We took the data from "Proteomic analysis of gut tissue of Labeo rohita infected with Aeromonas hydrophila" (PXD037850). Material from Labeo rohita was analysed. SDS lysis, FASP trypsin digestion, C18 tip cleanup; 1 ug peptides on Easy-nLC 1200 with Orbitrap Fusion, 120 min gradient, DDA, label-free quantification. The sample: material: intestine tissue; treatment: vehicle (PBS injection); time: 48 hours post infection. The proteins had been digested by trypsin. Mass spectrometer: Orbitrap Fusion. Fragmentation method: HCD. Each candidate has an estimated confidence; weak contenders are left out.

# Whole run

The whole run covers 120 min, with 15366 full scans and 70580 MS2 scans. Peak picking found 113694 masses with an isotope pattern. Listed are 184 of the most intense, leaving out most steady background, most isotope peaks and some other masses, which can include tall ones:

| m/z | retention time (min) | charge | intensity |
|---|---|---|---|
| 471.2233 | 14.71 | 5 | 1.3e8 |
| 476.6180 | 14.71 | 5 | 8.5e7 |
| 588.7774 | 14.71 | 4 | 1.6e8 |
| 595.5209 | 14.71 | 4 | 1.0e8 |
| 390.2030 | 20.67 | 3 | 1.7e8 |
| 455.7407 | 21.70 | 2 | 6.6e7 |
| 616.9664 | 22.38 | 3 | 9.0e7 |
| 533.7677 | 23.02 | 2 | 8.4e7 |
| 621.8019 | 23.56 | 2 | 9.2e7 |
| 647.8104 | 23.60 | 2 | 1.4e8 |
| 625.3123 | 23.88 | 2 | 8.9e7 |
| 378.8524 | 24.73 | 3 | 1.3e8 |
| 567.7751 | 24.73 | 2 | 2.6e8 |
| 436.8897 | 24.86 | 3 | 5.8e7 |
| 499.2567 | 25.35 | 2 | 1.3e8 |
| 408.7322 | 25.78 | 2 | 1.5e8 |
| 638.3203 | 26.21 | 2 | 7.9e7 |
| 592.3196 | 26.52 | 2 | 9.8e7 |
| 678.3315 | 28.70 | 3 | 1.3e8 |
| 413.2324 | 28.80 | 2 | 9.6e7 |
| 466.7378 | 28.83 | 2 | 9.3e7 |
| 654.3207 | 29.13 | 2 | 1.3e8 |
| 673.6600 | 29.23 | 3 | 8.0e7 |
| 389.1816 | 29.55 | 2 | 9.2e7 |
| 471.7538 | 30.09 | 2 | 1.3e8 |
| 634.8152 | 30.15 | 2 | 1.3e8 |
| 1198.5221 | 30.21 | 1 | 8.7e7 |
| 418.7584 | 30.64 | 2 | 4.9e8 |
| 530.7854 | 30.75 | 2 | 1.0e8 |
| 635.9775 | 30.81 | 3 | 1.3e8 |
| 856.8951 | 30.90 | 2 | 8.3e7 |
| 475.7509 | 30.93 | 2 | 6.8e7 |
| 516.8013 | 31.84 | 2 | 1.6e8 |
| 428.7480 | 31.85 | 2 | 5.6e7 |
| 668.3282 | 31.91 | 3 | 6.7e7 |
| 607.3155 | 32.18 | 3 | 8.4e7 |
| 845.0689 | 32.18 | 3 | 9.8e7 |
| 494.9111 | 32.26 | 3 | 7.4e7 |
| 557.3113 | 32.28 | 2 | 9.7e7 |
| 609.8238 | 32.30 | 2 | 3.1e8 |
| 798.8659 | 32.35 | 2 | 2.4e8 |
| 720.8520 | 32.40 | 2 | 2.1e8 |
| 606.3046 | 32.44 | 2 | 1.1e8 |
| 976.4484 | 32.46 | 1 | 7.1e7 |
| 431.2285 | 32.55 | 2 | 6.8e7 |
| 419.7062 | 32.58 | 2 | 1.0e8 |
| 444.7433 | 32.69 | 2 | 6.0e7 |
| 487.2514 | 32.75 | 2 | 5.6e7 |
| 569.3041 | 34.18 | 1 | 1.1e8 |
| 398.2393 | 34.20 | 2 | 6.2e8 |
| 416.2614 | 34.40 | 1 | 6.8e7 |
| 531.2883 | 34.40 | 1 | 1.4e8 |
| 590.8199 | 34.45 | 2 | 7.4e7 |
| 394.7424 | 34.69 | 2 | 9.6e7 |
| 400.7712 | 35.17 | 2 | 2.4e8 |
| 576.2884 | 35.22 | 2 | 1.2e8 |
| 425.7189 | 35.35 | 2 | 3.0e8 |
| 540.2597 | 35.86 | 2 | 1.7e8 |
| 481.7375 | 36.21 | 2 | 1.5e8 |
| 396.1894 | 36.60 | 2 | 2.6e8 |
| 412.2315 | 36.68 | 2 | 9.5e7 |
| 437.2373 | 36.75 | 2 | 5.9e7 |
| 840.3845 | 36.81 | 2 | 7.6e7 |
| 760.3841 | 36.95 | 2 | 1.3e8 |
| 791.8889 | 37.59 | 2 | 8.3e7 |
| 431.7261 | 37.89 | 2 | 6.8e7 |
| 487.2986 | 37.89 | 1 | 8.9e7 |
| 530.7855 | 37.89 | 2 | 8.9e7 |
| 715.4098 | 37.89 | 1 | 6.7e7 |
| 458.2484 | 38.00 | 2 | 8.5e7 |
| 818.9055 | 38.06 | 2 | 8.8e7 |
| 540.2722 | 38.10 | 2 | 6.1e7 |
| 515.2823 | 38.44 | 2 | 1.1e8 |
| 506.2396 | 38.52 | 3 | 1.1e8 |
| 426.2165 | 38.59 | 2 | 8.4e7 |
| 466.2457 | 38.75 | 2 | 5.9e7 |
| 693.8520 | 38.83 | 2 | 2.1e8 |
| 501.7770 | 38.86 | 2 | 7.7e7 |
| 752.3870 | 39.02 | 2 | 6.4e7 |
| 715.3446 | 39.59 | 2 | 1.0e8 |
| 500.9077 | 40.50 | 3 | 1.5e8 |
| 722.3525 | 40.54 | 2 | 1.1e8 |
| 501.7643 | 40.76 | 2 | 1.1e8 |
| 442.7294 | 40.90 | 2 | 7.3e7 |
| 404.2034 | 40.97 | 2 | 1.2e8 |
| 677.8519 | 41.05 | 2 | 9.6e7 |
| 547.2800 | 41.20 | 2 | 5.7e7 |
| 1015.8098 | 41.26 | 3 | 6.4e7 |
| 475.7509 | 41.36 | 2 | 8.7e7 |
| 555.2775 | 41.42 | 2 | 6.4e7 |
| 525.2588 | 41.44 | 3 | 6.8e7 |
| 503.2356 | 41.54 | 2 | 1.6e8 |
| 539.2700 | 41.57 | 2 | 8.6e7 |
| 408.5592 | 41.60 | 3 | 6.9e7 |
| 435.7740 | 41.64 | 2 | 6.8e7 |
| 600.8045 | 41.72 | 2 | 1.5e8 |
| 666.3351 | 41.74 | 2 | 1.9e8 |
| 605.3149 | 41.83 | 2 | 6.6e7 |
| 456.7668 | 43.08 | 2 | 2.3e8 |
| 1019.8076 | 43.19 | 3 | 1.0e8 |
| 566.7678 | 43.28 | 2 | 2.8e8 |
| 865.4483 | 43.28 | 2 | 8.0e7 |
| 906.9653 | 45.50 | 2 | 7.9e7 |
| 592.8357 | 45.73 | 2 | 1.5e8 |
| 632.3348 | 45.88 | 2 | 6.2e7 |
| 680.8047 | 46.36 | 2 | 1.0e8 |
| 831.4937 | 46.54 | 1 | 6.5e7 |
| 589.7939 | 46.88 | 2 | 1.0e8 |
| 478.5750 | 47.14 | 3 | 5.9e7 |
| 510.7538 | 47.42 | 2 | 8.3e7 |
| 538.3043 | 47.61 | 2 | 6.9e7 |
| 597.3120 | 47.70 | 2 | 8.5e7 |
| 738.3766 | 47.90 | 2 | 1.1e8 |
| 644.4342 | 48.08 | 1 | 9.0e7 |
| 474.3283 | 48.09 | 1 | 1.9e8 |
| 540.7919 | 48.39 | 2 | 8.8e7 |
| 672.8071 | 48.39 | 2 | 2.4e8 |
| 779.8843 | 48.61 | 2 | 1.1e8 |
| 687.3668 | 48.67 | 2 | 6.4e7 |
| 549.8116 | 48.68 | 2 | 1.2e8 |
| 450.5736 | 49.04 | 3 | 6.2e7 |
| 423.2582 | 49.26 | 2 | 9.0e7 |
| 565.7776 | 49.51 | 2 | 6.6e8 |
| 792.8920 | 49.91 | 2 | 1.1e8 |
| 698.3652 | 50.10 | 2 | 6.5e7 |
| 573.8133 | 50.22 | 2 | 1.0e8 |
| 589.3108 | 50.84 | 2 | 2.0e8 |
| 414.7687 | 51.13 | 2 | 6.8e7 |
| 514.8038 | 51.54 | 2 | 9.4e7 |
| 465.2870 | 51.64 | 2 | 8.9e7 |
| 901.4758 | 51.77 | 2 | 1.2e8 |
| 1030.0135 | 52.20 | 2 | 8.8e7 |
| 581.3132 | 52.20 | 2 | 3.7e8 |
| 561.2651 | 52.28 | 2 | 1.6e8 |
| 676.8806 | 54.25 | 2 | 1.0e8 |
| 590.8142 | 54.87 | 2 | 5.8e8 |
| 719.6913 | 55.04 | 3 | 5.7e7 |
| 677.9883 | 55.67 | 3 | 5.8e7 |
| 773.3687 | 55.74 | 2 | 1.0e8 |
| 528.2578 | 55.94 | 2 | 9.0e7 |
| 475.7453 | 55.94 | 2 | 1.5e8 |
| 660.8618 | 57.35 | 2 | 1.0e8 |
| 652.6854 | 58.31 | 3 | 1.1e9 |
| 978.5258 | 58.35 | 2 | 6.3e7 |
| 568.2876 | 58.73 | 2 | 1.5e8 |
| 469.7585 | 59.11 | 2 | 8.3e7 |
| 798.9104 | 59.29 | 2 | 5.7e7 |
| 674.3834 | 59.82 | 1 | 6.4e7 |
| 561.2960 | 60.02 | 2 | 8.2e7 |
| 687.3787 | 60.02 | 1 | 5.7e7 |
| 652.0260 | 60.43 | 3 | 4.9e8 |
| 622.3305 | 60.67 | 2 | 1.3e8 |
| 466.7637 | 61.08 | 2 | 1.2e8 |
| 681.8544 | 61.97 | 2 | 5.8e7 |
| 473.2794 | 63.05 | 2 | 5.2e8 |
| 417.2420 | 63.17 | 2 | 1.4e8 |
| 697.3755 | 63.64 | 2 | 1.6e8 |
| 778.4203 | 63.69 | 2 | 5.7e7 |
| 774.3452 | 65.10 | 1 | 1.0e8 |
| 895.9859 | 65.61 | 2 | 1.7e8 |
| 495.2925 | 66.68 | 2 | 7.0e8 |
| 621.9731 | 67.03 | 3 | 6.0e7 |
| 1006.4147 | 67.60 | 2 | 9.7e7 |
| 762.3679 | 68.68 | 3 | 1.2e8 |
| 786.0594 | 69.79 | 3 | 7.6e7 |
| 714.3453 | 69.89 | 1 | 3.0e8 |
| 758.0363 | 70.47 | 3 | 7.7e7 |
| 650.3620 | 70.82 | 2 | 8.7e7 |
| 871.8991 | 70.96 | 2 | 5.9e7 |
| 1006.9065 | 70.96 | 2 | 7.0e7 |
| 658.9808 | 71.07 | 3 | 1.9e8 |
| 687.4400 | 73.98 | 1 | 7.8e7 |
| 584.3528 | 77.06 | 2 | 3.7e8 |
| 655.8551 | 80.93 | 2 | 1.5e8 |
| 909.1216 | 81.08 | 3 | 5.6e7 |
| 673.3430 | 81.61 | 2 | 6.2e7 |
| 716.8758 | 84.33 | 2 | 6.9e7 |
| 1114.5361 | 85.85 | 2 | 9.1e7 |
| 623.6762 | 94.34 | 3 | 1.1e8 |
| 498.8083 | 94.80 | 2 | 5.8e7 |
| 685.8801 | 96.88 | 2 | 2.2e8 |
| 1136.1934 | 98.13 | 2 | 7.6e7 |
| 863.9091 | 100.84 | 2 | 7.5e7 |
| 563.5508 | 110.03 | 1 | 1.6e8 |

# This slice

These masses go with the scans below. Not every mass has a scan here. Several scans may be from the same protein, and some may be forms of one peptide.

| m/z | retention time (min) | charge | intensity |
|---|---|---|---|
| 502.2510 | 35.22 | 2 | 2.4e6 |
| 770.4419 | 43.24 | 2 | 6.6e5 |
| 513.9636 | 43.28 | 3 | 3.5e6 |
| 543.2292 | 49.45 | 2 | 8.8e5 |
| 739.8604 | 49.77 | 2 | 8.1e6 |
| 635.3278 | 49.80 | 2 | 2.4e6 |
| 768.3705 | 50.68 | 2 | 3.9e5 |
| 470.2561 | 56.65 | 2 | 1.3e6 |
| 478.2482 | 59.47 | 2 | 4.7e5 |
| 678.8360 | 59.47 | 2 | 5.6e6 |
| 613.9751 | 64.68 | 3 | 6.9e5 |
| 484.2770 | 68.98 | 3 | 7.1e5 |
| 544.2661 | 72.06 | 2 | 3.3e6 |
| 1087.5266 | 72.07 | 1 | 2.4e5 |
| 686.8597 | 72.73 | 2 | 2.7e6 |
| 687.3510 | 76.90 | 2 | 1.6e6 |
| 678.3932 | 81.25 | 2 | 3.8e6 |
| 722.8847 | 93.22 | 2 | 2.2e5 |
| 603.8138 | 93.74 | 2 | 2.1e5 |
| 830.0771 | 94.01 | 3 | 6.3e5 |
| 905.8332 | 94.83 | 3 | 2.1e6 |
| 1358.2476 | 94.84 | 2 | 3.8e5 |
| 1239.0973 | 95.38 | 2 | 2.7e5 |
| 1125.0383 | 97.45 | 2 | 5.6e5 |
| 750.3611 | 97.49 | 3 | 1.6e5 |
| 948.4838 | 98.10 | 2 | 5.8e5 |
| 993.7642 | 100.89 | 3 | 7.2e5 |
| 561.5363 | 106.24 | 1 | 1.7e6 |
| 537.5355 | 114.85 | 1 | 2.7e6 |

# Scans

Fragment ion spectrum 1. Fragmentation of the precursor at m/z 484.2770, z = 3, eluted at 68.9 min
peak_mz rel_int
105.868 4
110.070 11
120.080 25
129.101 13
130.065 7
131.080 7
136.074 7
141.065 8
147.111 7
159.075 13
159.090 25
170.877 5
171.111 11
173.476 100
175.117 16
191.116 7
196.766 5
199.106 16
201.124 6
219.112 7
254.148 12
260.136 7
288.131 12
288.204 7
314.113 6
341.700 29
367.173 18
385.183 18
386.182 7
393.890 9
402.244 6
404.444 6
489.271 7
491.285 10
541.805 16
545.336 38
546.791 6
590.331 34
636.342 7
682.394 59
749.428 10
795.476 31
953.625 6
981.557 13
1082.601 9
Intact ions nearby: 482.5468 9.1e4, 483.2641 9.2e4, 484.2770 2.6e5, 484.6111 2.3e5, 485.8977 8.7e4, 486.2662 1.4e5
Candidate: GTIPTWIHGSLLR
Match confidence: 99%
Protein: Carotenoid-cleaving dioxygenase, mitochondrial (H4Q32_002964, A0ABQ8MPE0)
Identified fragments: 175.117 (y1), 288.204 (y2), 545.336 (y5), 682.394 (y6), 341.700 (y6 2+), 795.476 (y7), 981.557 (y8), 491.285 (y8 2+), 1082.601 (y9), 541.805 (y9 2+), 590.331 (y10 2+), 393.890 (y10 3+), 159.075 (b2), 141.065 (b2-H2O), 254.148 (b3-H2O), 131.080 (a2), 171.111 (internal-PT-CO), 199.106 (internal-PT), 201.124 (internal-SL), 260.136 (internal-TW-CO), 288.131 (internal-TW), 367.173 (internal-PTW-H2O), 385.183 (internal-PTW), 110.070 (H immonium), 159.090 (W immonium)

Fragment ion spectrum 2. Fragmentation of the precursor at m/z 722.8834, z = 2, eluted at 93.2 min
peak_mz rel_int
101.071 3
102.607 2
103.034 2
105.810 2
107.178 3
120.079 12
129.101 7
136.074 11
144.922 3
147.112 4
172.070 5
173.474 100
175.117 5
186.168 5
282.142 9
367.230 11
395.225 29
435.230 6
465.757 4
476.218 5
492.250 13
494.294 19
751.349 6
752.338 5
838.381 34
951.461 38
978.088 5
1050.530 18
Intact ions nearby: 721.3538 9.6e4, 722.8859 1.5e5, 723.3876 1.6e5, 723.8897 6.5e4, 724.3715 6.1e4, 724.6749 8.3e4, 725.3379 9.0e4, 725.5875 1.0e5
Candidate: [Gln->pyro-Glu]-QAVIVLSC[Carbamidomethyl]VGPYR
Match confidence: 99%
Protein: Saccharopine dehydrogenase-like oxidoreductase (ROHU_020140, A0A498N3L1)
Identified fragments: 175.117 (y1), 435.230 (y3), 492.250 (y4), 751.349 (y6), 838.381 (y7), 951.461 (y8), 1050.530 (y9), 282.142 (b3), 395.225 (b4), 494.294 (b5), 367.230 (a4), 101.071 (Q immonium), 136.074 (Y immonium)

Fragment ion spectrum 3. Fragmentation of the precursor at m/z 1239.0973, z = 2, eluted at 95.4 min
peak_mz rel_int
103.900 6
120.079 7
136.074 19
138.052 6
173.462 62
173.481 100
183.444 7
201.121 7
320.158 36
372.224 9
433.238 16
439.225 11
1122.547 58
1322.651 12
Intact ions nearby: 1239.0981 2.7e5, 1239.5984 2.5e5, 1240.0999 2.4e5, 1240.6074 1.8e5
Candidate: GVYIVGSC[Carbamidomethyl]GFDSIPADMGVIYTR
Match confidence: 60%
Protein: Saccharopine dehydrogenase-like oxidoreductase (ROHU_020140, A0A498N3L1), if the peptide is right
Identified fragments: 439.225 (y3), 1122.547 (y10), 1322.651 (y12), 320.158 (b3), 433.238 (b4), 201.121 (internal-SI), 120.079 (F immonium), 136.074 (Y immonium)

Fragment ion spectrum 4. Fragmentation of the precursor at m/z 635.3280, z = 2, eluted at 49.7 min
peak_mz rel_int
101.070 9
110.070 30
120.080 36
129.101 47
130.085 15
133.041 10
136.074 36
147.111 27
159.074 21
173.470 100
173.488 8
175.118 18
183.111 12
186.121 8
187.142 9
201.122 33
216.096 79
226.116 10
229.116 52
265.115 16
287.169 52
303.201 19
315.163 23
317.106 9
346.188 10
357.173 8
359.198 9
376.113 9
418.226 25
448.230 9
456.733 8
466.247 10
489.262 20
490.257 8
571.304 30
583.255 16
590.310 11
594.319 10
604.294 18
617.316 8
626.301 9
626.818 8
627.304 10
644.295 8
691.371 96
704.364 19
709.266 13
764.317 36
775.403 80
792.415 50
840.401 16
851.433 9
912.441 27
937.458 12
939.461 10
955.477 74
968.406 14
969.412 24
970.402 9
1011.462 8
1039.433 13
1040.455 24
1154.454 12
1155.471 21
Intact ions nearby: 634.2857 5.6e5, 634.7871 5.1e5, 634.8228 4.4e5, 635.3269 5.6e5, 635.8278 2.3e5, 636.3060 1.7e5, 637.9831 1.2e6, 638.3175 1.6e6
Candidate: TGGVYTPGATFAK
Match confidence: 99%
Protein: Saccharopine dehydrogenase-like oxidoreductase (ROHU_020140, A0A498N3L1)
Identified fragments: 147.111 (y1), 594.319 (y6), 691.371 (y7), 346.188 (y7 2+), 792.415 (y8), 955.477 (y9), 159.074 (b2), 216.096 (b3), 315.163 (b4), 129.101 (y1-H2O), 130.085 (y1-NH3), 201.122 (y2-NH3), 287.169 (a4), 226.116 (internal-PGA), 265.115 (internal-YT), 120.080 (F immonium), 136.074 (Y immonium)

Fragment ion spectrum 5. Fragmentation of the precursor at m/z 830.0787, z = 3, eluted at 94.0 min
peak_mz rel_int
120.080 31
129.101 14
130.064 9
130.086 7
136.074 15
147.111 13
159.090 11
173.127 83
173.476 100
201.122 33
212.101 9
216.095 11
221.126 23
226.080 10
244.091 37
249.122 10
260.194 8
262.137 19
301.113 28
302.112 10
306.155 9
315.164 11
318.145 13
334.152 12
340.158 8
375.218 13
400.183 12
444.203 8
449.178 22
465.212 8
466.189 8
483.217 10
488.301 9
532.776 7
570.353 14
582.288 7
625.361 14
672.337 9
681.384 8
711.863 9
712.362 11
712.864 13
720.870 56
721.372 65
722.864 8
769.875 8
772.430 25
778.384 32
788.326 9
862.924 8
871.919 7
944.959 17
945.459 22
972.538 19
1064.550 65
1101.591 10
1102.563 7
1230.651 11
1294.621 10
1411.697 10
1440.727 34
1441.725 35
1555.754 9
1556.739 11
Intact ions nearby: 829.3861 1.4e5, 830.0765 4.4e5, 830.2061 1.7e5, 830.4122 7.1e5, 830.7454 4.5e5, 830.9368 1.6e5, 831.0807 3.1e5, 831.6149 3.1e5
Candidate: SLNEGVFWDPNQETVFHLIDK
Match confidence: 99%
Protein: Carotenoid-cleaving dioxygenase, mitochondrial (H4Q32_002964, A0ABQ8MPE0)
Identified fragments: 147.111 (y1), 262.137 (y2), 375.218 (y3), 488.301 (y4), 625.361 (y5), 772.430 (y6), 972.538 (y8), 1101.591 (y9), 672.337 (y11 2+), 1440.727 (y12), 720.870 (y12 2+), 1555.754 (y13), 778.384 (y13 2+), 944.959 (y15 2+), 201.122 (b2), 315.164 (b3), 444.203 (b4), 129.101 (y1-H2O), 130.086 (y1-NH3), 711.863 (y12-H2O 2+), 712.362 (y12-NH3 2+), 769.875 (y13-NH3 2+), 862.924 (y14-NH3 2+), 483.217 (b5-H2O), 582.288 (b6-H2O), 173.127 (a2), 212.101 (internal-PN), 216.095 (internal-NE-CO), 226.080 (internal-NE-H2O), 244.091 (internal-NE), 301.113 (internal-NEG), 302.112 (internal-WD), 306.155 (internal-FW-CO), 334.152 (internal-FW), 340.158 (internal-PNQ), 449.178 (internal-FWD), 120.080 (F immonium), 159.090 (W immonium), 712.864 (y12-NH3 2+ isotope), 721.372 (y12 2+ isotope), 945.459 (y15 2+ isotope), 1441.725 (y12 isotope)

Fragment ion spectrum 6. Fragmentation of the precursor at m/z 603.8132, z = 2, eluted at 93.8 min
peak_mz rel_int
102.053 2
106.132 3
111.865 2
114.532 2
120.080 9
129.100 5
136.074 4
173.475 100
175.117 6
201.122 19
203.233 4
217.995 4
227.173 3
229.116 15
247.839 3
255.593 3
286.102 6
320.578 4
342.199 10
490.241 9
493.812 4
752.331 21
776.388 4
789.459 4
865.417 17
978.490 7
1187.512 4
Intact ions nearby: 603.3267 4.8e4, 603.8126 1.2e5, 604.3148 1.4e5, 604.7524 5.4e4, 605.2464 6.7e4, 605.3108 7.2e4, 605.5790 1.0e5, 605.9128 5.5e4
Candidate: DLLLFDSMPR
Match confidence: 99%
Protein: Beta-1-syntrophin (ROHU_005740, A0A498NA63)
Identified fragments: 175.117 (y1), 490.241 (y4), 752.331 (y6), 865.417 (y7), 978.490 (y8), 229.116 (b2), 342.199 (b3), 201.122 (a2), 227.173 (internal-LL), 120.080 (F immonium)

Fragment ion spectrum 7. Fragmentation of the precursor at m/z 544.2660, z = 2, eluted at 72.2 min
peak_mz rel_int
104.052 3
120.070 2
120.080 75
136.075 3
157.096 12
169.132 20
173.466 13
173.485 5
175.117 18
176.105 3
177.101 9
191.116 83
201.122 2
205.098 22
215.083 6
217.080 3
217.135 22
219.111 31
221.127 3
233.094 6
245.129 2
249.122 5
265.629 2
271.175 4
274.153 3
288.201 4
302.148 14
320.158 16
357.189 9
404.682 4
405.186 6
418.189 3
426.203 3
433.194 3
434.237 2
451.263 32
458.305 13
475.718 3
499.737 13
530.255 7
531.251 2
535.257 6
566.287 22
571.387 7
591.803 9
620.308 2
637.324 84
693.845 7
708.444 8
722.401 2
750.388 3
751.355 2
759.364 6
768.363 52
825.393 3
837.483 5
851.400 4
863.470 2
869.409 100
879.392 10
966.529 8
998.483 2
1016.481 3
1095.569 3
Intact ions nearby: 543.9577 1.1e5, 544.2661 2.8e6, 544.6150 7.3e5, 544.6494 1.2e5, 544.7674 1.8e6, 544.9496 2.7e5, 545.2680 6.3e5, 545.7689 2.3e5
Candidate: AFTMADYLR
Match confidence: 99%
Protein: Profilin (ROHU_009598, A0A498LY02)
Identified fragments: 175.117 (y1), 288.201 (y2), 451.263 (y3), 566.287 (y4), 637.324 (y5), 768.363 (y6), 869.409 (y7), 1016.481 (y8), 219.111 (b2), 320.158 (b3), 271.175 (y2-NH3), 434.237 (y3-NH3), 851.400 (y7-H2O), 426.203 (y7-H2O 2+), 499.737 (y8-H2O 2+), 302.148 (b3-H2O), 191.116 (a2), 535.257 (precursor-H2O 2+), 205.098 (internal-TM-CO), 215.083 (internal-TM-H2O), 221.127 (internal-FT-CO), 233.094 (internal-TM), 249.122 (internal-FT), 104.052 (M immonium), 120.080 (F immonium), 136.075 (Y immonium)
Apparently also in the isolation window: IMGFSEEEHIGLLR/3 at m/z 544.28, with 245.129 (b2), 458.305 (y4), 571.387 (y5), 708.444 (y6), 837.483 (y7), 966.529 (y8), 1095.569 (y9)

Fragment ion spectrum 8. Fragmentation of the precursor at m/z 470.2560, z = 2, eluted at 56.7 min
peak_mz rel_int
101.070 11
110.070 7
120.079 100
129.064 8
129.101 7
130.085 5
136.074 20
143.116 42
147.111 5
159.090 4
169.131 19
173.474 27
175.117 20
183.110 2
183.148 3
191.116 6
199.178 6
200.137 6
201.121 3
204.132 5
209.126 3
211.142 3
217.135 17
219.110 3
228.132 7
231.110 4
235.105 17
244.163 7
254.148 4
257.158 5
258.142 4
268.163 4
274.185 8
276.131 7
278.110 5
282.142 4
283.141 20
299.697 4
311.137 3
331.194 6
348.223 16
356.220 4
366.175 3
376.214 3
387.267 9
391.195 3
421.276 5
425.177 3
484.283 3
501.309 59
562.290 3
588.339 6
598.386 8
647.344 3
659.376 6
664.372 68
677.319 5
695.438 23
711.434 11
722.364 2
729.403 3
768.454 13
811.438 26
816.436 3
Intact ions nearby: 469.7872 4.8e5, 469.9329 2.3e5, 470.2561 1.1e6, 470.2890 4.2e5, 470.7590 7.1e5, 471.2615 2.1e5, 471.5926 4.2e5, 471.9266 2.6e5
Candidate: GAFYNIVR
Match confidence: 99%
Protein: Carotenoid-cleaving dioxygenase, mitochondrial (H4Q32_002964, A0ABQ8MPE0)
Identified fragments: 175.117 (y1), 274.185 (y2), 387.267 (y3), 501.309 (y4), 664.372 (y5), 811.438 (y6), 129.064 (b2), 276.131 (b3), 257.158 (y2-NH3), 484.283 (y4-NH3), 647.344 (y5-NH3), 101.070 (a2), 191.116 (internal-AF-CO), 200.137 (internal-NI-CO), 219.110 (internal-AF), 228.132 (internal-NI), 278.110 (internal-YN), 283.141 (internal-FY-CO), 311.137 (internal-FY), 391.195 (internal-YNI), 425.177 (internal-FYN), 120.079 (F immonium), 136.074 (Y immonium)

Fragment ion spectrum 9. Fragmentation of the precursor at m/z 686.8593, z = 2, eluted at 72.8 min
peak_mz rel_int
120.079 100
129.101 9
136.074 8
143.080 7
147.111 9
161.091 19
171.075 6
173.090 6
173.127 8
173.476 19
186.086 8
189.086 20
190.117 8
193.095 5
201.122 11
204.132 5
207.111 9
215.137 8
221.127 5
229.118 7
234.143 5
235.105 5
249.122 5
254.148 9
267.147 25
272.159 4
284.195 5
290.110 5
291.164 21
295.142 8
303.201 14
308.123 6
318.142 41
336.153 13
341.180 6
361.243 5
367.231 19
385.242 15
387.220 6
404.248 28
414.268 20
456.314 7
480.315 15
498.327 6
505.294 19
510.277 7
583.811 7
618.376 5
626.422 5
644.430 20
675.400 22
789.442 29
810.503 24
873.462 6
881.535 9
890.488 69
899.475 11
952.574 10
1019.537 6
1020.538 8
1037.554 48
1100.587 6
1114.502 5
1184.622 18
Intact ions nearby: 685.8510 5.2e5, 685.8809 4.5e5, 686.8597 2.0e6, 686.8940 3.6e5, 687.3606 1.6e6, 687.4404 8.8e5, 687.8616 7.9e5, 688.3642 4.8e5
Candidate: TSFFTNGLTIGSK
Match confidence: 99%
Protein: Profilin (ROHU_009598, A0A498LY02)
Identified fragments: 147.111 (y1), 234.143 (y2), 291.164 (y3), 404.248 (y4), 505.294 (y5), 618.376 (y6), 675.400 (y7), 789.442 (y8), 890.488 (y9), 1037.554 (y10), 1184.622 (y11), 189.086 (b2), 336.153 (b3), 129.101 (y1-H2O), 387.220 (y4-NH3), 873.462 (y9-NH3), 1019.537 (y10-H2O), 1020.538 (y10-NH3), 510.277 (y10-H2O 2+), 583.811 (y11-H2O 2+), 171.075 (b2-H2O), 318.142 (b3-H2O), 161.091 (a2), 207.111 (internal-SF-CO), 215.137 (internal-LT), 221.127 (internal-FT-CO), 235.105 (internal-SF), 249.122 (internal-FT), 254.148 (internal-GLT-H2O), 267.147 (internal-FF-CO), 272.159 (internal-GLT), 295.142 (internal-FF), 385.242 (internal-GLTI), 120.079 (F immonium)

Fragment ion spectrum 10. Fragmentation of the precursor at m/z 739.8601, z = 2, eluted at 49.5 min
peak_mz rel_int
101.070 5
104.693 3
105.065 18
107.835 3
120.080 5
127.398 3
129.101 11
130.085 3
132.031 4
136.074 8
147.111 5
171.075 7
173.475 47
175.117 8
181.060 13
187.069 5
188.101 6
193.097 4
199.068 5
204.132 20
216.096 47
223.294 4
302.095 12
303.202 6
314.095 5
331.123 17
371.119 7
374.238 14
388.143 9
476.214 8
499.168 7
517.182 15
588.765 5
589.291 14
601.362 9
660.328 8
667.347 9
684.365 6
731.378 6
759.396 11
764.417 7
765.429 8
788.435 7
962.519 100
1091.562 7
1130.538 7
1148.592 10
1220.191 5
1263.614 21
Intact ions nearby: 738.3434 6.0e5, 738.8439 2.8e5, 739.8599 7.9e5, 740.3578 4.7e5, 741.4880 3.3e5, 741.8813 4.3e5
Candidate: SQDGEPTYNIAVGK
Match confidence: 99%
Protein: Profilin (ROHU_009598, A0A498LY02)
Identified fragments: 147.111 (y1), 204.132 (y2), 303.202 (y3), 374.238 (y4), 601.362 (y6), 764.417 (y7), 962.519 (y9), 1091.562 (y10), 1148.592 (y11), 1263.614 (y12), 216.096 (b2), 331.123 (b3), 388.143 (b4), 517.182 (b5), 129.101 (y1-H2O), 130.085 (y1-NH3), 199.068 (b2-NH3), 314.095 (b3-NH3), 371.119 (b4-NH3), 499.168 (b5-H2O), 188.101 (a2), 187.069 (internal-GE), 302.095 (internal-DGE), 589.291 (internal-PTYNI), 660.328 (internal-PTYNIA), 101.070 (Q immonium), 136.074 (Y immonium)

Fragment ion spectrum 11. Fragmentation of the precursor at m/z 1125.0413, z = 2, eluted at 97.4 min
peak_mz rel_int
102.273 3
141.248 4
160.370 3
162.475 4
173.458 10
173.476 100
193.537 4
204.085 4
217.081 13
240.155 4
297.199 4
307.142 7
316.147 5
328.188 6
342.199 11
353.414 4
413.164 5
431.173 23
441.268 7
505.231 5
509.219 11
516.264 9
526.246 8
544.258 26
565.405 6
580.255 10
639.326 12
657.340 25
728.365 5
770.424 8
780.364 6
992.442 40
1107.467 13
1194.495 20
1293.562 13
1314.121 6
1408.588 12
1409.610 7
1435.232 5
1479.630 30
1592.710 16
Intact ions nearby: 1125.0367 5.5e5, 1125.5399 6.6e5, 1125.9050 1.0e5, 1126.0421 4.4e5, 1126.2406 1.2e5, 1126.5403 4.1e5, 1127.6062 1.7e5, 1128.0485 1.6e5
Candidate: SEVDILIADVSDPDSLAAMC[Carbamidomethyl]K
Match confidence: 99%
Protein: Saccharopine dehydrogenase-like oxidoreductase (ROHU_020140, A0A498N3L1)
Identified fragments: 307.142 (y2), 509.219 (y4), 580.255 (y5), 780.364 (y7), 992.442 (y9), 1107.467 (y10), 1194.495 (y11), 1293.562 (y12), 1408.588 (y13), 1479.630 (y14), 1592.710 (y15), 217.081 (b2), 316.147 (b3), 431.173 (b4), 544.258 (b5), 657.340 (b6), 770.424 (b7), 413.164 (b4-H2O), 526.246 (b5-H2O), 639.326 (b6-H2O), 516.264 (a5), 342.199 (internal-DIL), 441.268 (internal-VDIL)

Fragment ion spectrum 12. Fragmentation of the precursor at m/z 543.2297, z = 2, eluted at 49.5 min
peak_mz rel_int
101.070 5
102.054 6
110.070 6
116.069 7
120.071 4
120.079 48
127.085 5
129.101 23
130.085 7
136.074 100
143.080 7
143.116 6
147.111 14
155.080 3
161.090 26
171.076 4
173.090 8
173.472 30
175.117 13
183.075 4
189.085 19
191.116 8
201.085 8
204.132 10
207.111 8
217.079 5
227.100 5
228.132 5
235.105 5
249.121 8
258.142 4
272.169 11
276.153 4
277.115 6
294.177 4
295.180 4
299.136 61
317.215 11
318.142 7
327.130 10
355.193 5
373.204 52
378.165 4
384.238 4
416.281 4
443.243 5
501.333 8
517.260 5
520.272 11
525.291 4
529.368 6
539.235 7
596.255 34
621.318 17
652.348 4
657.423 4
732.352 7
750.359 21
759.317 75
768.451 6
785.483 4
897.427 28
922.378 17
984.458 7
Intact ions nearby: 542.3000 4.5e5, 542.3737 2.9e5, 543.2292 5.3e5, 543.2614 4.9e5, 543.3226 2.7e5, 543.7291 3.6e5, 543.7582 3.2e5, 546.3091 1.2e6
Candidate: YYYGC[Carbamidomethyl]GFR
Match confidence: 99%
Protein: Carotenoid-cleaving dioxygenase, mitochondrial (H4Q32_002964, A0ABQ8MPE0)
Identified fragments: 175.117 (y1), 539.235 (y4), 596.255 (y5), 759.317 (y6), 922.378 (y7), 327.130 (b2), 299.136 (a2), 120.079 (F immonium), 136.074 (Y immonium)
Apparently also in the isolation window: TSFETFPEK/2 at m/z 543.26, with 147.111 (y1), 189.085 (b2), 276.153 (y2), 373.204 (y3), 520.272 (y4), 621.318 (y5), 750.359 (y6), 897.427 (y7), 984.458 (y8)

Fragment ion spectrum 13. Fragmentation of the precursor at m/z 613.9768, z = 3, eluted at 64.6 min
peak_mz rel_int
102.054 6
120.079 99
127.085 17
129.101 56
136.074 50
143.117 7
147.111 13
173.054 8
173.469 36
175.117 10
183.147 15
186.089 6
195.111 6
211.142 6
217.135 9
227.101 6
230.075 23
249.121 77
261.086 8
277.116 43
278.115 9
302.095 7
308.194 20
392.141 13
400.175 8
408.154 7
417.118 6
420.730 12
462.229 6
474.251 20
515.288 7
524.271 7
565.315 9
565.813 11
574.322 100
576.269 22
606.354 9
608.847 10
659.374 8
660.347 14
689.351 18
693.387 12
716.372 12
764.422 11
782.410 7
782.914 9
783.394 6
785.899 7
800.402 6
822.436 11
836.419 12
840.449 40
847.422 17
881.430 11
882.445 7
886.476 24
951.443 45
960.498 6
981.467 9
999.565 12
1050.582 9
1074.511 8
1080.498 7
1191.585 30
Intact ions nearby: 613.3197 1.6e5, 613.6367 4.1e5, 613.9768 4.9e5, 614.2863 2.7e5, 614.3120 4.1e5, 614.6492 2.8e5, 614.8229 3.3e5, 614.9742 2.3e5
Candidate: FEMIKPTDNASVNFVK
Match confidence: 90%
Protein: Carotenoid-cleaving dioxygenase, mitochondrial (H4Q32_002964, A0ABQ8MPE0)
Identified fragments: 147.111 (y1), 606.354 (y5), 693.387 (y6), 764.422 (y7), 1191.585 (y11), 660.347 (y12 2+), 782.410 (y14 2+), 277.116 (b2), 408.154 (b3), 847.422 (b7), 129.101 (y1-H2O), 249.121 (a2), 102.054 (E immonium), 120.079 (F immonium), 782.914 (y14 2+ isotope)

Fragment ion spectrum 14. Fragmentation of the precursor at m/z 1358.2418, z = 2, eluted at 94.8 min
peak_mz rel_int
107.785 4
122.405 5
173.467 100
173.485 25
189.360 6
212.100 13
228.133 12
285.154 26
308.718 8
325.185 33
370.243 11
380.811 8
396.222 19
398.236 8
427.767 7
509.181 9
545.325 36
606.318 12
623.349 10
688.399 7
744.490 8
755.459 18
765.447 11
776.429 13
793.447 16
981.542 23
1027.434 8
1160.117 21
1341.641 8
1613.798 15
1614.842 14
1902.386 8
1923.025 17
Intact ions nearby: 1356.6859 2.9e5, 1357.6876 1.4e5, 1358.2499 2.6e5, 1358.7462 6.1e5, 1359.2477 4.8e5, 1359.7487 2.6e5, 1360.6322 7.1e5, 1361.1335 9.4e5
Candidate: VQGLPNIAPLVSSVEETPEPIPTTVK
Match confidence: 90%
Protein: Carotenoid-cleaving dioxygenase, mitochondrial (H4Q32_002964, A0ABQ8MPE0)
Identified fragments: 545.325 (y5), 755.459 (y7), 981.542 (y9), 1613.798 (y15), 1923.025 (y18), 228.133 (b2), 285.154 (b3), 398.236 (b4), 793.447 (b8), 776.429 (b8-NH3), 370.243 (a4), 325.185 (internal-LPN), 396.222 (internal-QGLP)

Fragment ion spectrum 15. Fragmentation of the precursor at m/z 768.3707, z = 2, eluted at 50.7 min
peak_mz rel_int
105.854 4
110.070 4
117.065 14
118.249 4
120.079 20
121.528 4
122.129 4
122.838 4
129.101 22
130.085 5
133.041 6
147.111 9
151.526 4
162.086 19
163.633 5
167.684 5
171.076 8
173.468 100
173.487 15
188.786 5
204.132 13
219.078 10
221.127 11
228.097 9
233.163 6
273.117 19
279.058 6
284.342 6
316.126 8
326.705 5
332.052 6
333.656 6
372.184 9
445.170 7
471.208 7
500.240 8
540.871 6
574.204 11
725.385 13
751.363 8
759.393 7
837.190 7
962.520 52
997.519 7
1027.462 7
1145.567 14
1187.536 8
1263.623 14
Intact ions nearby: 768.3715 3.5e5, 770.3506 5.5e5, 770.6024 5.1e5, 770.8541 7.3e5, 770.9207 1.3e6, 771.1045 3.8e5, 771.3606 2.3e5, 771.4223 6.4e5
Candidate: [Carbamidomethyl]-SQDGEPTYNIAVGK
Match confidence: 35%
Protein: Profilin (ROHU_009598, A0A498LY02), if the peptide is right
Identified fragments: 147.111 (y1), 204.132 (y2), 962.520 (y9), 273.117 (b2), 574.204 (b5), 129.101 (y1-H2O), 130.085 (y1-NH3), 117.065 (a1)

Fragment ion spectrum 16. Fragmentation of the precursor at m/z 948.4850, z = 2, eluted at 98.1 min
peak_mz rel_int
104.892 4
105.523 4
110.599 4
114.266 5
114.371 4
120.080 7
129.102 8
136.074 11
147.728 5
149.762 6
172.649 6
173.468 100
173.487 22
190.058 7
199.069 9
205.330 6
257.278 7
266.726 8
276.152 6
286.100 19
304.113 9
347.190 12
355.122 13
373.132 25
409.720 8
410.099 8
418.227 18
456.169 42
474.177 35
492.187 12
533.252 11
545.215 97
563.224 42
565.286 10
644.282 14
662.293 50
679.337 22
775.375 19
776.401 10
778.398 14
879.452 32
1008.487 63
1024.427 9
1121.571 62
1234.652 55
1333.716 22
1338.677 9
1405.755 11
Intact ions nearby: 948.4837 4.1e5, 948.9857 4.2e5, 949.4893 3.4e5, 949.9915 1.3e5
Candidate: [Acetyl]-SSSSTAVLLETVNFAAEK
Match confidence: 99%
Protein: Guanosine-3',5'-bis(diphosphate) 3'-pyrophosphohydrolase MESH1 (ROHU_001476, A0A498MHR4)
Identified fragments: 276.152 (y2), 347.190 (y3), 418.227 (y4), 565.286 (y5), 679.337 (y6), 778.398 (y7), 879.452 (y8), 1008.487 (y9), 1121.571 (y10), 1234.652 (y11), 1333.716 (y12), 304.113 (b3), 492.187 (b5), 563.224 (b6), 662.293 (b7), 775.375 (b8), 129.102 (y1-H2O), 199.069 (b2-H2O), 286.100 (b3-H2O), 373.132 (b4-H2O), 474.177 (b5-H2O), 545.215 (b6-H2O), 644.282 (b7-H2O), 120.080 (F immonium)

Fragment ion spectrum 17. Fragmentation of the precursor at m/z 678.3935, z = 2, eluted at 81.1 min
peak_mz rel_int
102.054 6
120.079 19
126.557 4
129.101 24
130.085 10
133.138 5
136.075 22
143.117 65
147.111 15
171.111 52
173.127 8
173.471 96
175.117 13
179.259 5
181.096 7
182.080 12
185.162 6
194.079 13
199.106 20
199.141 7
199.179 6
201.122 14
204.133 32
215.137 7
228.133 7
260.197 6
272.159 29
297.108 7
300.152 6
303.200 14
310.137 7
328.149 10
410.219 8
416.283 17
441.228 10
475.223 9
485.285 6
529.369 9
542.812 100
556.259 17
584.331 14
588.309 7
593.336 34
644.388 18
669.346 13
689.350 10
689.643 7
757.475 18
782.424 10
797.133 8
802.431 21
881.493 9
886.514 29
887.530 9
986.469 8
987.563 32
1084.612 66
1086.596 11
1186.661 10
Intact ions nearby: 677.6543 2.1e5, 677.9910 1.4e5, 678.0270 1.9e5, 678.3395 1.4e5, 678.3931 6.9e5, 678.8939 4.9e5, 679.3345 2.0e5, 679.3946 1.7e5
Candidate: GITPTEIDILVGK
Match confidence: 99%
Protein: Profilin (ROHU_009598, A0A498LY02)
Identified fragments: 147.111 (y1), 204.133 (y2), 303.200 (y3), 416.283 (y4), 529.369 (y5), 644.388 (y6), 757.475 (y7), 886.514 (y8), 987.563 (y9), 1084.612 (y10), 542.812 (y10 2+), 593.336 (y11 2+), 171.111 (b2), 272.159 (b3), 129.101 (y1-H2O), 130.085 (y1-NH3), 485.285 (y9-H2O 2+), 584.331 (y11-H2O 2+), 143.117 (a2), 181.096 (internal-TP-H2O), 199.106 (internal-TP), 215.137 (internal-IT), 300.152 (internal-TPT), 310.137 (internal-PTE-H2O), 328.149 (internal-PTE), 441.228 (internal-PTEI), 556.259 (internal-PTEID), 102.054 (E immonium)

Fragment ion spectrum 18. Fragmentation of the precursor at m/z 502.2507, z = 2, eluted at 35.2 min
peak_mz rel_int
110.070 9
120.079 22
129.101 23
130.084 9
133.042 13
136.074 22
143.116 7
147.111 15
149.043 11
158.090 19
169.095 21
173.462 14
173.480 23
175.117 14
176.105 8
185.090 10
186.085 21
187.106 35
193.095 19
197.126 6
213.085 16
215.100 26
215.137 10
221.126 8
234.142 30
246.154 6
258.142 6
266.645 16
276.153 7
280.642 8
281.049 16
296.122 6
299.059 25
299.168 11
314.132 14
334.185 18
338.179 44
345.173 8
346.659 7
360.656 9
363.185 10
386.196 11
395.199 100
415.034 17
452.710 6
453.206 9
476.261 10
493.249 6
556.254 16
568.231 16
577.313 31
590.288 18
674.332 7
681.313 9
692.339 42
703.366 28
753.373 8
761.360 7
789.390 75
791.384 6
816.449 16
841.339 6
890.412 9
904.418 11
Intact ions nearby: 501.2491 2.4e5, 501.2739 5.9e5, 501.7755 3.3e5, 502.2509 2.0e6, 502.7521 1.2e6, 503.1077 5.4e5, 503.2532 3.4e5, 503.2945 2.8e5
Candidate: VDPDTLESK
Match confidence: 99%
Protein: Carotenoid-cleaving dioxygenase, mitochondrial (H4Q32_002964, A0ABQ8MPE0)
Identified fragments: 147.111 (y1), 234.142 (y2), 363.185 (y3), 577.313 (y5), 692.339 (y6), 789.390 (y7), 395.199 (y7 2+), 904.418 (y8), 452.710 (y8 2+), 215.100 (b2), 129.101 (y1-H2O), 130.084 (y1-NH3), 345.173 (y3-H2O), 674.332 (y6-H2O), 386.196 (y7-H2O 2+), 187.106 (a2), 296.122 (internal-PDT-H2O), 314.132 (internal-PDT), 556.254 (internal-PDTLE)

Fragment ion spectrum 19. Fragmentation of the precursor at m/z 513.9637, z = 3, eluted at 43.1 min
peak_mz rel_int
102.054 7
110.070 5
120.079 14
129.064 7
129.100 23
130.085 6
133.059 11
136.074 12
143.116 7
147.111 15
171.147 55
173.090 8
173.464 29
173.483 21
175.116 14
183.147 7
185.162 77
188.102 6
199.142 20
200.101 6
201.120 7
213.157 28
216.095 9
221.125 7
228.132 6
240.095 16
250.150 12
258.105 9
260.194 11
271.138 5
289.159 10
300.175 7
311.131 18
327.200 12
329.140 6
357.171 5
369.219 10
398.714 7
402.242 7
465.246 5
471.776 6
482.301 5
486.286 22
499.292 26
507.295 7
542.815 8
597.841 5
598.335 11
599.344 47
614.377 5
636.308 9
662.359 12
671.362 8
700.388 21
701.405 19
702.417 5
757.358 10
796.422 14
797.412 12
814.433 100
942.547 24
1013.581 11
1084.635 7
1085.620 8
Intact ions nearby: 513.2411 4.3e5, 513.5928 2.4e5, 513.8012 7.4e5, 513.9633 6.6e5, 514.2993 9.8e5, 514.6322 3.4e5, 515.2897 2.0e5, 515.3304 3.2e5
Candidate: VVEQAAGALSKPELK
Match confidence: 99%
Protein: Saccharopine dehydrogenase-like oxidoreductase (ROHU_020140, A0A498N3L1)
Identified fragments: 147.111 (y1), 260.194 (y2), 486.286 (y4), 614.377 (y5), 701.405 (y6), 942.547 (y9), 471.776 (y9 2+), 1013.581 (y10), 507.295 (y10 2+), 1084.635 (y11), 542.815 (y11 2+), 671.362 (y13 2+), 199.142 (b2), 129.100 (y1-H2O), 130.085 (y1-NH3), 597.841 (y12-H2O 2+), 598.335 (y12-NH3 2+), 662.359 (y13-H2O 2+), 171.147 (a2), 200.101 (internal-AAG), 271.138 (internal-QAA), 311.131 (internal-EQA-H2O), 329.140 (internal-EQA), 357.171 (internal-VEQ), 102.054 (E immonium)
Apparently also in the isolation window: VINTPEVVR/2 at m/z 513.80, with 175.116 (y1), 213.157 (b2), 327.200 (b3), 599.344 (y5), 700.388 (y6), 814.433 (y7)

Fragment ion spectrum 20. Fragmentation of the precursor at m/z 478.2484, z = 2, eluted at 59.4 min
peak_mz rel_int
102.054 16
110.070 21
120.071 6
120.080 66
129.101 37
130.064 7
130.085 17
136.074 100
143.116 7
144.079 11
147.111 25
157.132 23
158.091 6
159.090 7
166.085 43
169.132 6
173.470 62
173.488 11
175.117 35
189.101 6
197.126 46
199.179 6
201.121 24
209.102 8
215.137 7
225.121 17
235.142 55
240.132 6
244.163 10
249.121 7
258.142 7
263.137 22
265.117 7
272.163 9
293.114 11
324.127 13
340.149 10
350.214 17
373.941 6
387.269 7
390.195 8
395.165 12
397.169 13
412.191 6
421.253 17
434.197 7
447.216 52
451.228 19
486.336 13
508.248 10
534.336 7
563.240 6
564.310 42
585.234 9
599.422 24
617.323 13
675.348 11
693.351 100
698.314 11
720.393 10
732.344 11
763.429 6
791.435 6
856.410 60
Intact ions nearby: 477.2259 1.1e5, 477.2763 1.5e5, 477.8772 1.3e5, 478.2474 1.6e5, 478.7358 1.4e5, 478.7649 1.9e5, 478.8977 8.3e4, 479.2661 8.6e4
Candidate: VYELFER
Match confidence: 99%
Protein: Squamous cell carcinoma antigen recognized by T-cells 3 (H4Q32_003176, A0ABQ8MPV8)
Identified fragments: 175.117 (y1), 451.228 (y3), 564.310 (y4), 693.351 (y5), 856.410 (y6), 263.137 (b2), 158.091 (y1-NH3), 434.197 (y3-NH3), 675.348 (y5-H2O), 235.142 (a2), 102.054 (E immonium), 120.080 (F immonium), 136.074 (Y immonium)

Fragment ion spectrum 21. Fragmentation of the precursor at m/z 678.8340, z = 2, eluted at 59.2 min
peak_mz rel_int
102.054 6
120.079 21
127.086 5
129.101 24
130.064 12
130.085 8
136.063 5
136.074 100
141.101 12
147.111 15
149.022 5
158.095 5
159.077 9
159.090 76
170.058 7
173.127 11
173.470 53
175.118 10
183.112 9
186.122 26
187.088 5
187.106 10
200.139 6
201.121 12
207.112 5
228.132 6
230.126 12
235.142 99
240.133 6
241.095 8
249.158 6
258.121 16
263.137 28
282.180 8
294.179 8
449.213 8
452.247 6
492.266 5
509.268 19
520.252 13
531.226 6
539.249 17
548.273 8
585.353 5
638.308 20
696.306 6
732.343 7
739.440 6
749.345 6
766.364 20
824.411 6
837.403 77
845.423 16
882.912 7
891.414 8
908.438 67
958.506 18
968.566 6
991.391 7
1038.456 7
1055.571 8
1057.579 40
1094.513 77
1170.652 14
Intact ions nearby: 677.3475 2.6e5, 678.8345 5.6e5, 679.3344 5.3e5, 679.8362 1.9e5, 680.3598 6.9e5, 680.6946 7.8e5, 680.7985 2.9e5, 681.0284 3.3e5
Candidate: YVWAAQEGGTFK
Match confidence: 99%
Protein: Profilin (ROHU_009598, A0A498LY02)
Identified fragments: 147.111 (y1), 294.179 (y2), 452.247 (y4), 509.268 (y5), 638.308 (y6), 766.364 (y7), 837.403 (y8), 908.438 (y9), 1094.513 (y10), 263.137 (b2), 449.213 (b3), 520.252 (b4), 129.101 (y1-H2O), 130.085 (y1-NH3), 749.345 (y7-NH3), 891.414 (y9-NH3), 539.249 (y10-NH3 2+), 235.142 (a2), 159.077 (internal-GT), 230.126 (internal-WA-CO), 258.121 (internal-WA), 102.054 (E immonium), 120.079 (F immonium), 136.074 (Y immonium), 159.090 (W immonium)

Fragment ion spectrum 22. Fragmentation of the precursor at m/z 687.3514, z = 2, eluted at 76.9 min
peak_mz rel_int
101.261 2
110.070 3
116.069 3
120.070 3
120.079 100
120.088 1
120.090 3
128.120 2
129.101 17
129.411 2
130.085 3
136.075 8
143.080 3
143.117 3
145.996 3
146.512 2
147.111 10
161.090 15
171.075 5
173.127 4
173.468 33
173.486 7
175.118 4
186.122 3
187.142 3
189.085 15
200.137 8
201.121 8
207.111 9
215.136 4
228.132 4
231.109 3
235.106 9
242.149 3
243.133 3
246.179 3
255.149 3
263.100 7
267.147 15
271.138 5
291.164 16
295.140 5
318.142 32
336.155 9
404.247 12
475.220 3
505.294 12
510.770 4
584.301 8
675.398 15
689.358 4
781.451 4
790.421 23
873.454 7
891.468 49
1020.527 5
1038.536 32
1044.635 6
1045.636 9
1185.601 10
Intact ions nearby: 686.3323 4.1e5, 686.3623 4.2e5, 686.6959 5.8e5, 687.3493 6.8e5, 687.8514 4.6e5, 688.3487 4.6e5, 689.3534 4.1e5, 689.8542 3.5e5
Relative to scan 9, this peptide measures about 0.98 Da heavier. Recurring here: scan 9's b2, b3, y1, y3, y4, y5 and y7. Shifted by that mass: that scan's y8 to 790.421, y9 to 891.468, y10 to 1038.536, y11 to 1185.601.
Candidate: TSFFTN[Deamidated]GLTIGSK
Match confidence: 99%
Protein: Profilin (ROHU_009598, A0A498LY02)
Identified fragments: 147.111 (y1), 291.164 (y3), 404.247 (y4), 505.294 (y5), 675.398 (y7), 790.421 (y8), 891.468 (y9), 1038.536 (y10), 1185.601 (y11), 189.085 (b2), 336.155 (b3), 129.101 (y1-H2O), 130.085 (y1-NH3), 873.454 (y9-H2O), 1020.527 (y10-H2O), 510.770 (y10-H2O 2+), 584.301 (y11-H2O 2+), 171.075 (b2-H2O), 318.142 (b3-H2O), 161.090 (a2), 187.142 (internal-LT-CO), 207.111 (internal-SF-CO), 215.136 (internal-LT), 235.106 (internal-SF), 267.147 (internal-FF-CO), 295.140 (internal-FF), 120.079 (F immonium)

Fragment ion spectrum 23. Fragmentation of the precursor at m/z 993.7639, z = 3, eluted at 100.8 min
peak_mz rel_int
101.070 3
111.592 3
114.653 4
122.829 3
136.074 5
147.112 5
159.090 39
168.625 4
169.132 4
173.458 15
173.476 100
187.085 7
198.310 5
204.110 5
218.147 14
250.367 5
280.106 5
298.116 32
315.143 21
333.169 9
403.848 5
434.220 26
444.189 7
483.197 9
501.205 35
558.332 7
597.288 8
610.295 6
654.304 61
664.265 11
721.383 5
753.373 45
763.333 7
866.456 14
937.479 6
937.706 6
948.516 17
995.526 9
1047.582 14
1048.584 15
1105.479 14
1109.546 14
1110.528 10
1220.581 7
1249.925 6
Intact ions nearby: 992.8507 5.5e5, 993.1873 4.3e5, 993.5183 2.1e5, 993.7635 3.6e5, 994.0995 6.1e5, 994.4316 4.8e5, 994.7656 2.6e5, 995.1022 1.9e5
Candidate: [Acetyl]-SWQGYVDNLMSDGSC[Carbamidomethyl]QDGAIVGYTDAK
Match confidence: 99%
Protein: Profilin (ROHU_009598, A0A498LY02)
Identified fragments: 147.112 (y1), 218.147 (y2), 333.169 (y3), 434.220 (y4), 597.288 (y5), 654.304 (y6), 753.373 (y7), 866.456 (y8), 937.479 (y9), 1109.546 (y11), 444.189 (b3), 501.205 (b4), 664.265 (b5), 763.333 (b6), 1105.479 (b9), 1220.581 (y12-NH3), 610.295 (y12-H2O 2+), 298.116 (b2-H2O), 483.197 (b4-H2O), 315.143 (internal-WQ), 101.070 (Q immonium), 136.074 (Y immonium), 159.090 (W immonium)

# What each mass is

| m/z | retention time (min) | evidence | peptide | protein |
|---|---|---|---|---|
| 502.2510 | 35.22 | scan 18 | VDPDTLESK | Carotenoid-cleaving dioxygenase, mitochondrial (A0ABQ8MPE0) |
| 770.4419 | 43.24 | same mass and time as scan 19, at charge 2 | VVEQAAGALSKPELK | Saccharopine dehydrogenase-like oxidoreductase (A0A498N3L1) |
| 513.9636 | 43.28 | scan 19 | VVEQAAGALSKPELK | Saccharopine dehydrogenase-like oxidoreductase (A0A498N3L1) |
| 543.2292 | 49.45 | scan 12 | YYYGC[Carbamidomethyl]GFR | Carotenoid-cleaving dioxygenase, mitochondrial (A0ABQ8MPE0) |
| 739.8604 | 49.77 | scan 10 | SQDGEPTYNIAVGK | Profilin (A0A498LY02) |
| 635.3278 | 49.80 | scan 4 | TGGVYTPGATFAK | Saccharopine dehydrogenase-like oxidoreductase (A0A498N3L1) |
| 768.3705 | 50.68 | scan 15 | [Carbamidomethyl]-SQDGEPTYNIAVGK (only a guess) | Profilin (A0A498LY02), if the peptide is right |
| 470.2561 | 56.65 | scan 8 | GAFYNIVR | Carotenoid-cleaving dioxygenase, mitochondrial (A0ABQ8MPE0) |
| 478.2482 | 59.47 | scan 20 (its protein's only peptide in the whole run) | VYELFER | Squamous cell carcinoma antigen recognized by T-cells 3 (A0ABQ8MPV8) (rests on one peptide) |
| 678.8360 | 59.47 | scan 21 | YVWAAQEGGTFK | Profilin (A0A498LY02) |
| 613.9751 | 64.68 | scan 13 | FEMIKPTDNASVNFVK | Carotenoid-cleaving dioxygenase, mitochondrial (A0ABQ8MPE0) |
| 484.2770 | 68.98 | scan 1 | GTIPTWIHGSLLR | Carotenoid-cleaving dioxygenase, mitochondrial (A0ABQ8MPE0) |
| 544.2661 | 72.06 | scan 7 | AFTMADYLR | Profilin (A0A498LY02) |
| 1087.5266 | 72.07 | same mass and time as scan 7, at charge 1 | AFTMADYLR | Profilin (A0A498LY02) |
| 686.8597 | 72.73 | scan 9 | TSFFTNGLTIGSK | Profilin (A0A498LY02) |
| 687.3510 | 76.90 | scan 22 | TSFFTN[Deamidated]GLTIGSK | Profilin (A0A498LY02) |
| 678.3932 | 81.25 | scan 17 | GITPTEIDILVGK | Profilin (A0A498LY02) |
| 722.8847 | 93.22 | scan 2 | [Gln->pyro-Glu]-QAVIVLSC[Carbamidomethyl]VGPYR | Saccharopine dehydrogenase-like oxidoreductase (A0A498N3L1) |
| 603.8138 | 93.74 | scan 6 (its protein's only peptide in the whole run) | DLLLFDSMPR | Beta-1-syntrophin (A0A498NA63) (rests on one peptide) |
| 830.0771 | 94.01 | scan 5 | SLNEGVFWDPNQETVFHLIDK | Carotenoid-cleaving dioxygenase, mitochondrial (A0ABQ8MPE0) |
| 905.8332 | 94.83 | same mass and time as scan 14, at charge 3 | VQGLPNIAPLVSSVEETPEPIPTTVK | Carotenoid-cleaving dioxygenase, mitochondrial (A0ABQ8MPE0) |
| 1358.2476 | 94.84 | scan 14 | VQGLPNIAPLVSSVEETPEPIPTTVK | Carotenoid-cleaving dioxygenase, mitochondrial (A0ABQ8MPE0) |
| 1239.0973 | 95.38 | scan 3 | GVYIVGSC[Carbamidomethyl]GFDSIPADMGVIYTR (uncertain) | Saccharopine dehydrogenase-like oxidoreductase (A0A498N3L1), if the peptide is right |
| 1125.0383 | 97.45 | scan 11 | SEVDILIADVSDPDSLAAMC[Carbamidomethyl]K | Saccharopine dehydrogenase-like oxidoreductase (A0A498N3L1) |
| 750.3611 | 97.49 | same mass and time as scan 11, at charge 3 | SEVDILIADVSDPDSLAAMC[Carbamidomethyl]K | Saccharopine dehydrogenase-like oxidoreductase (A0A498N3L1) |
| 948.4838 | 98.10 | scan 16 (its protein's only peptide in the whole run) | [Acetyl]-SSSSTAVLLETVNFAAEK | Guanosine-3',5'-bis(diphosphate) 3'-pyrophosphohydrolase MESH1 (A0A498MHR4) (rests on one peptide) |
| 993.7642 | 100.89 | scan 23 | [Acetyl]-SWQGYVDNLMSDGSC[Carbamidomethyl]QDGAIVGYTDAK | Profilin (A0A498LY02) |
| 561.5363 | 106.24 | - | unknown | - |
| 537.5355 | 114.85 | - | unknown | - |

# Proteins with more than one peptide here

- Scans 1, 5, 8, 12, 13, 14 and 18: 7 peptides of Carotenoid-cleaving dioxygenase, mitochondrial (H4Q32_002964, A0ABQ8MPE0). These scans cover residues 198-236, 315-330, 347-355, 392-399, 464-484 and 626-633 of its 726 residues.
- Scans 2, 4, 11 and 19: 4 peptides of Saccharopine dehydrogenase-like oxidoreductase (ROHU_020140, A0A498N3L1). These scans cover residues 58-106 and 311-323 of its 340 residues. Scan 3 may belong here too.
- Scans 7, 9, 10, 17, 21, 22 and 23: 6 peptides of Profilin (ROHU_009598, A0A498LY02). These scans cover residues 2-53, 56-68, 91-104 and 127-135 of its 139 residues. Scan 15 may belong here too.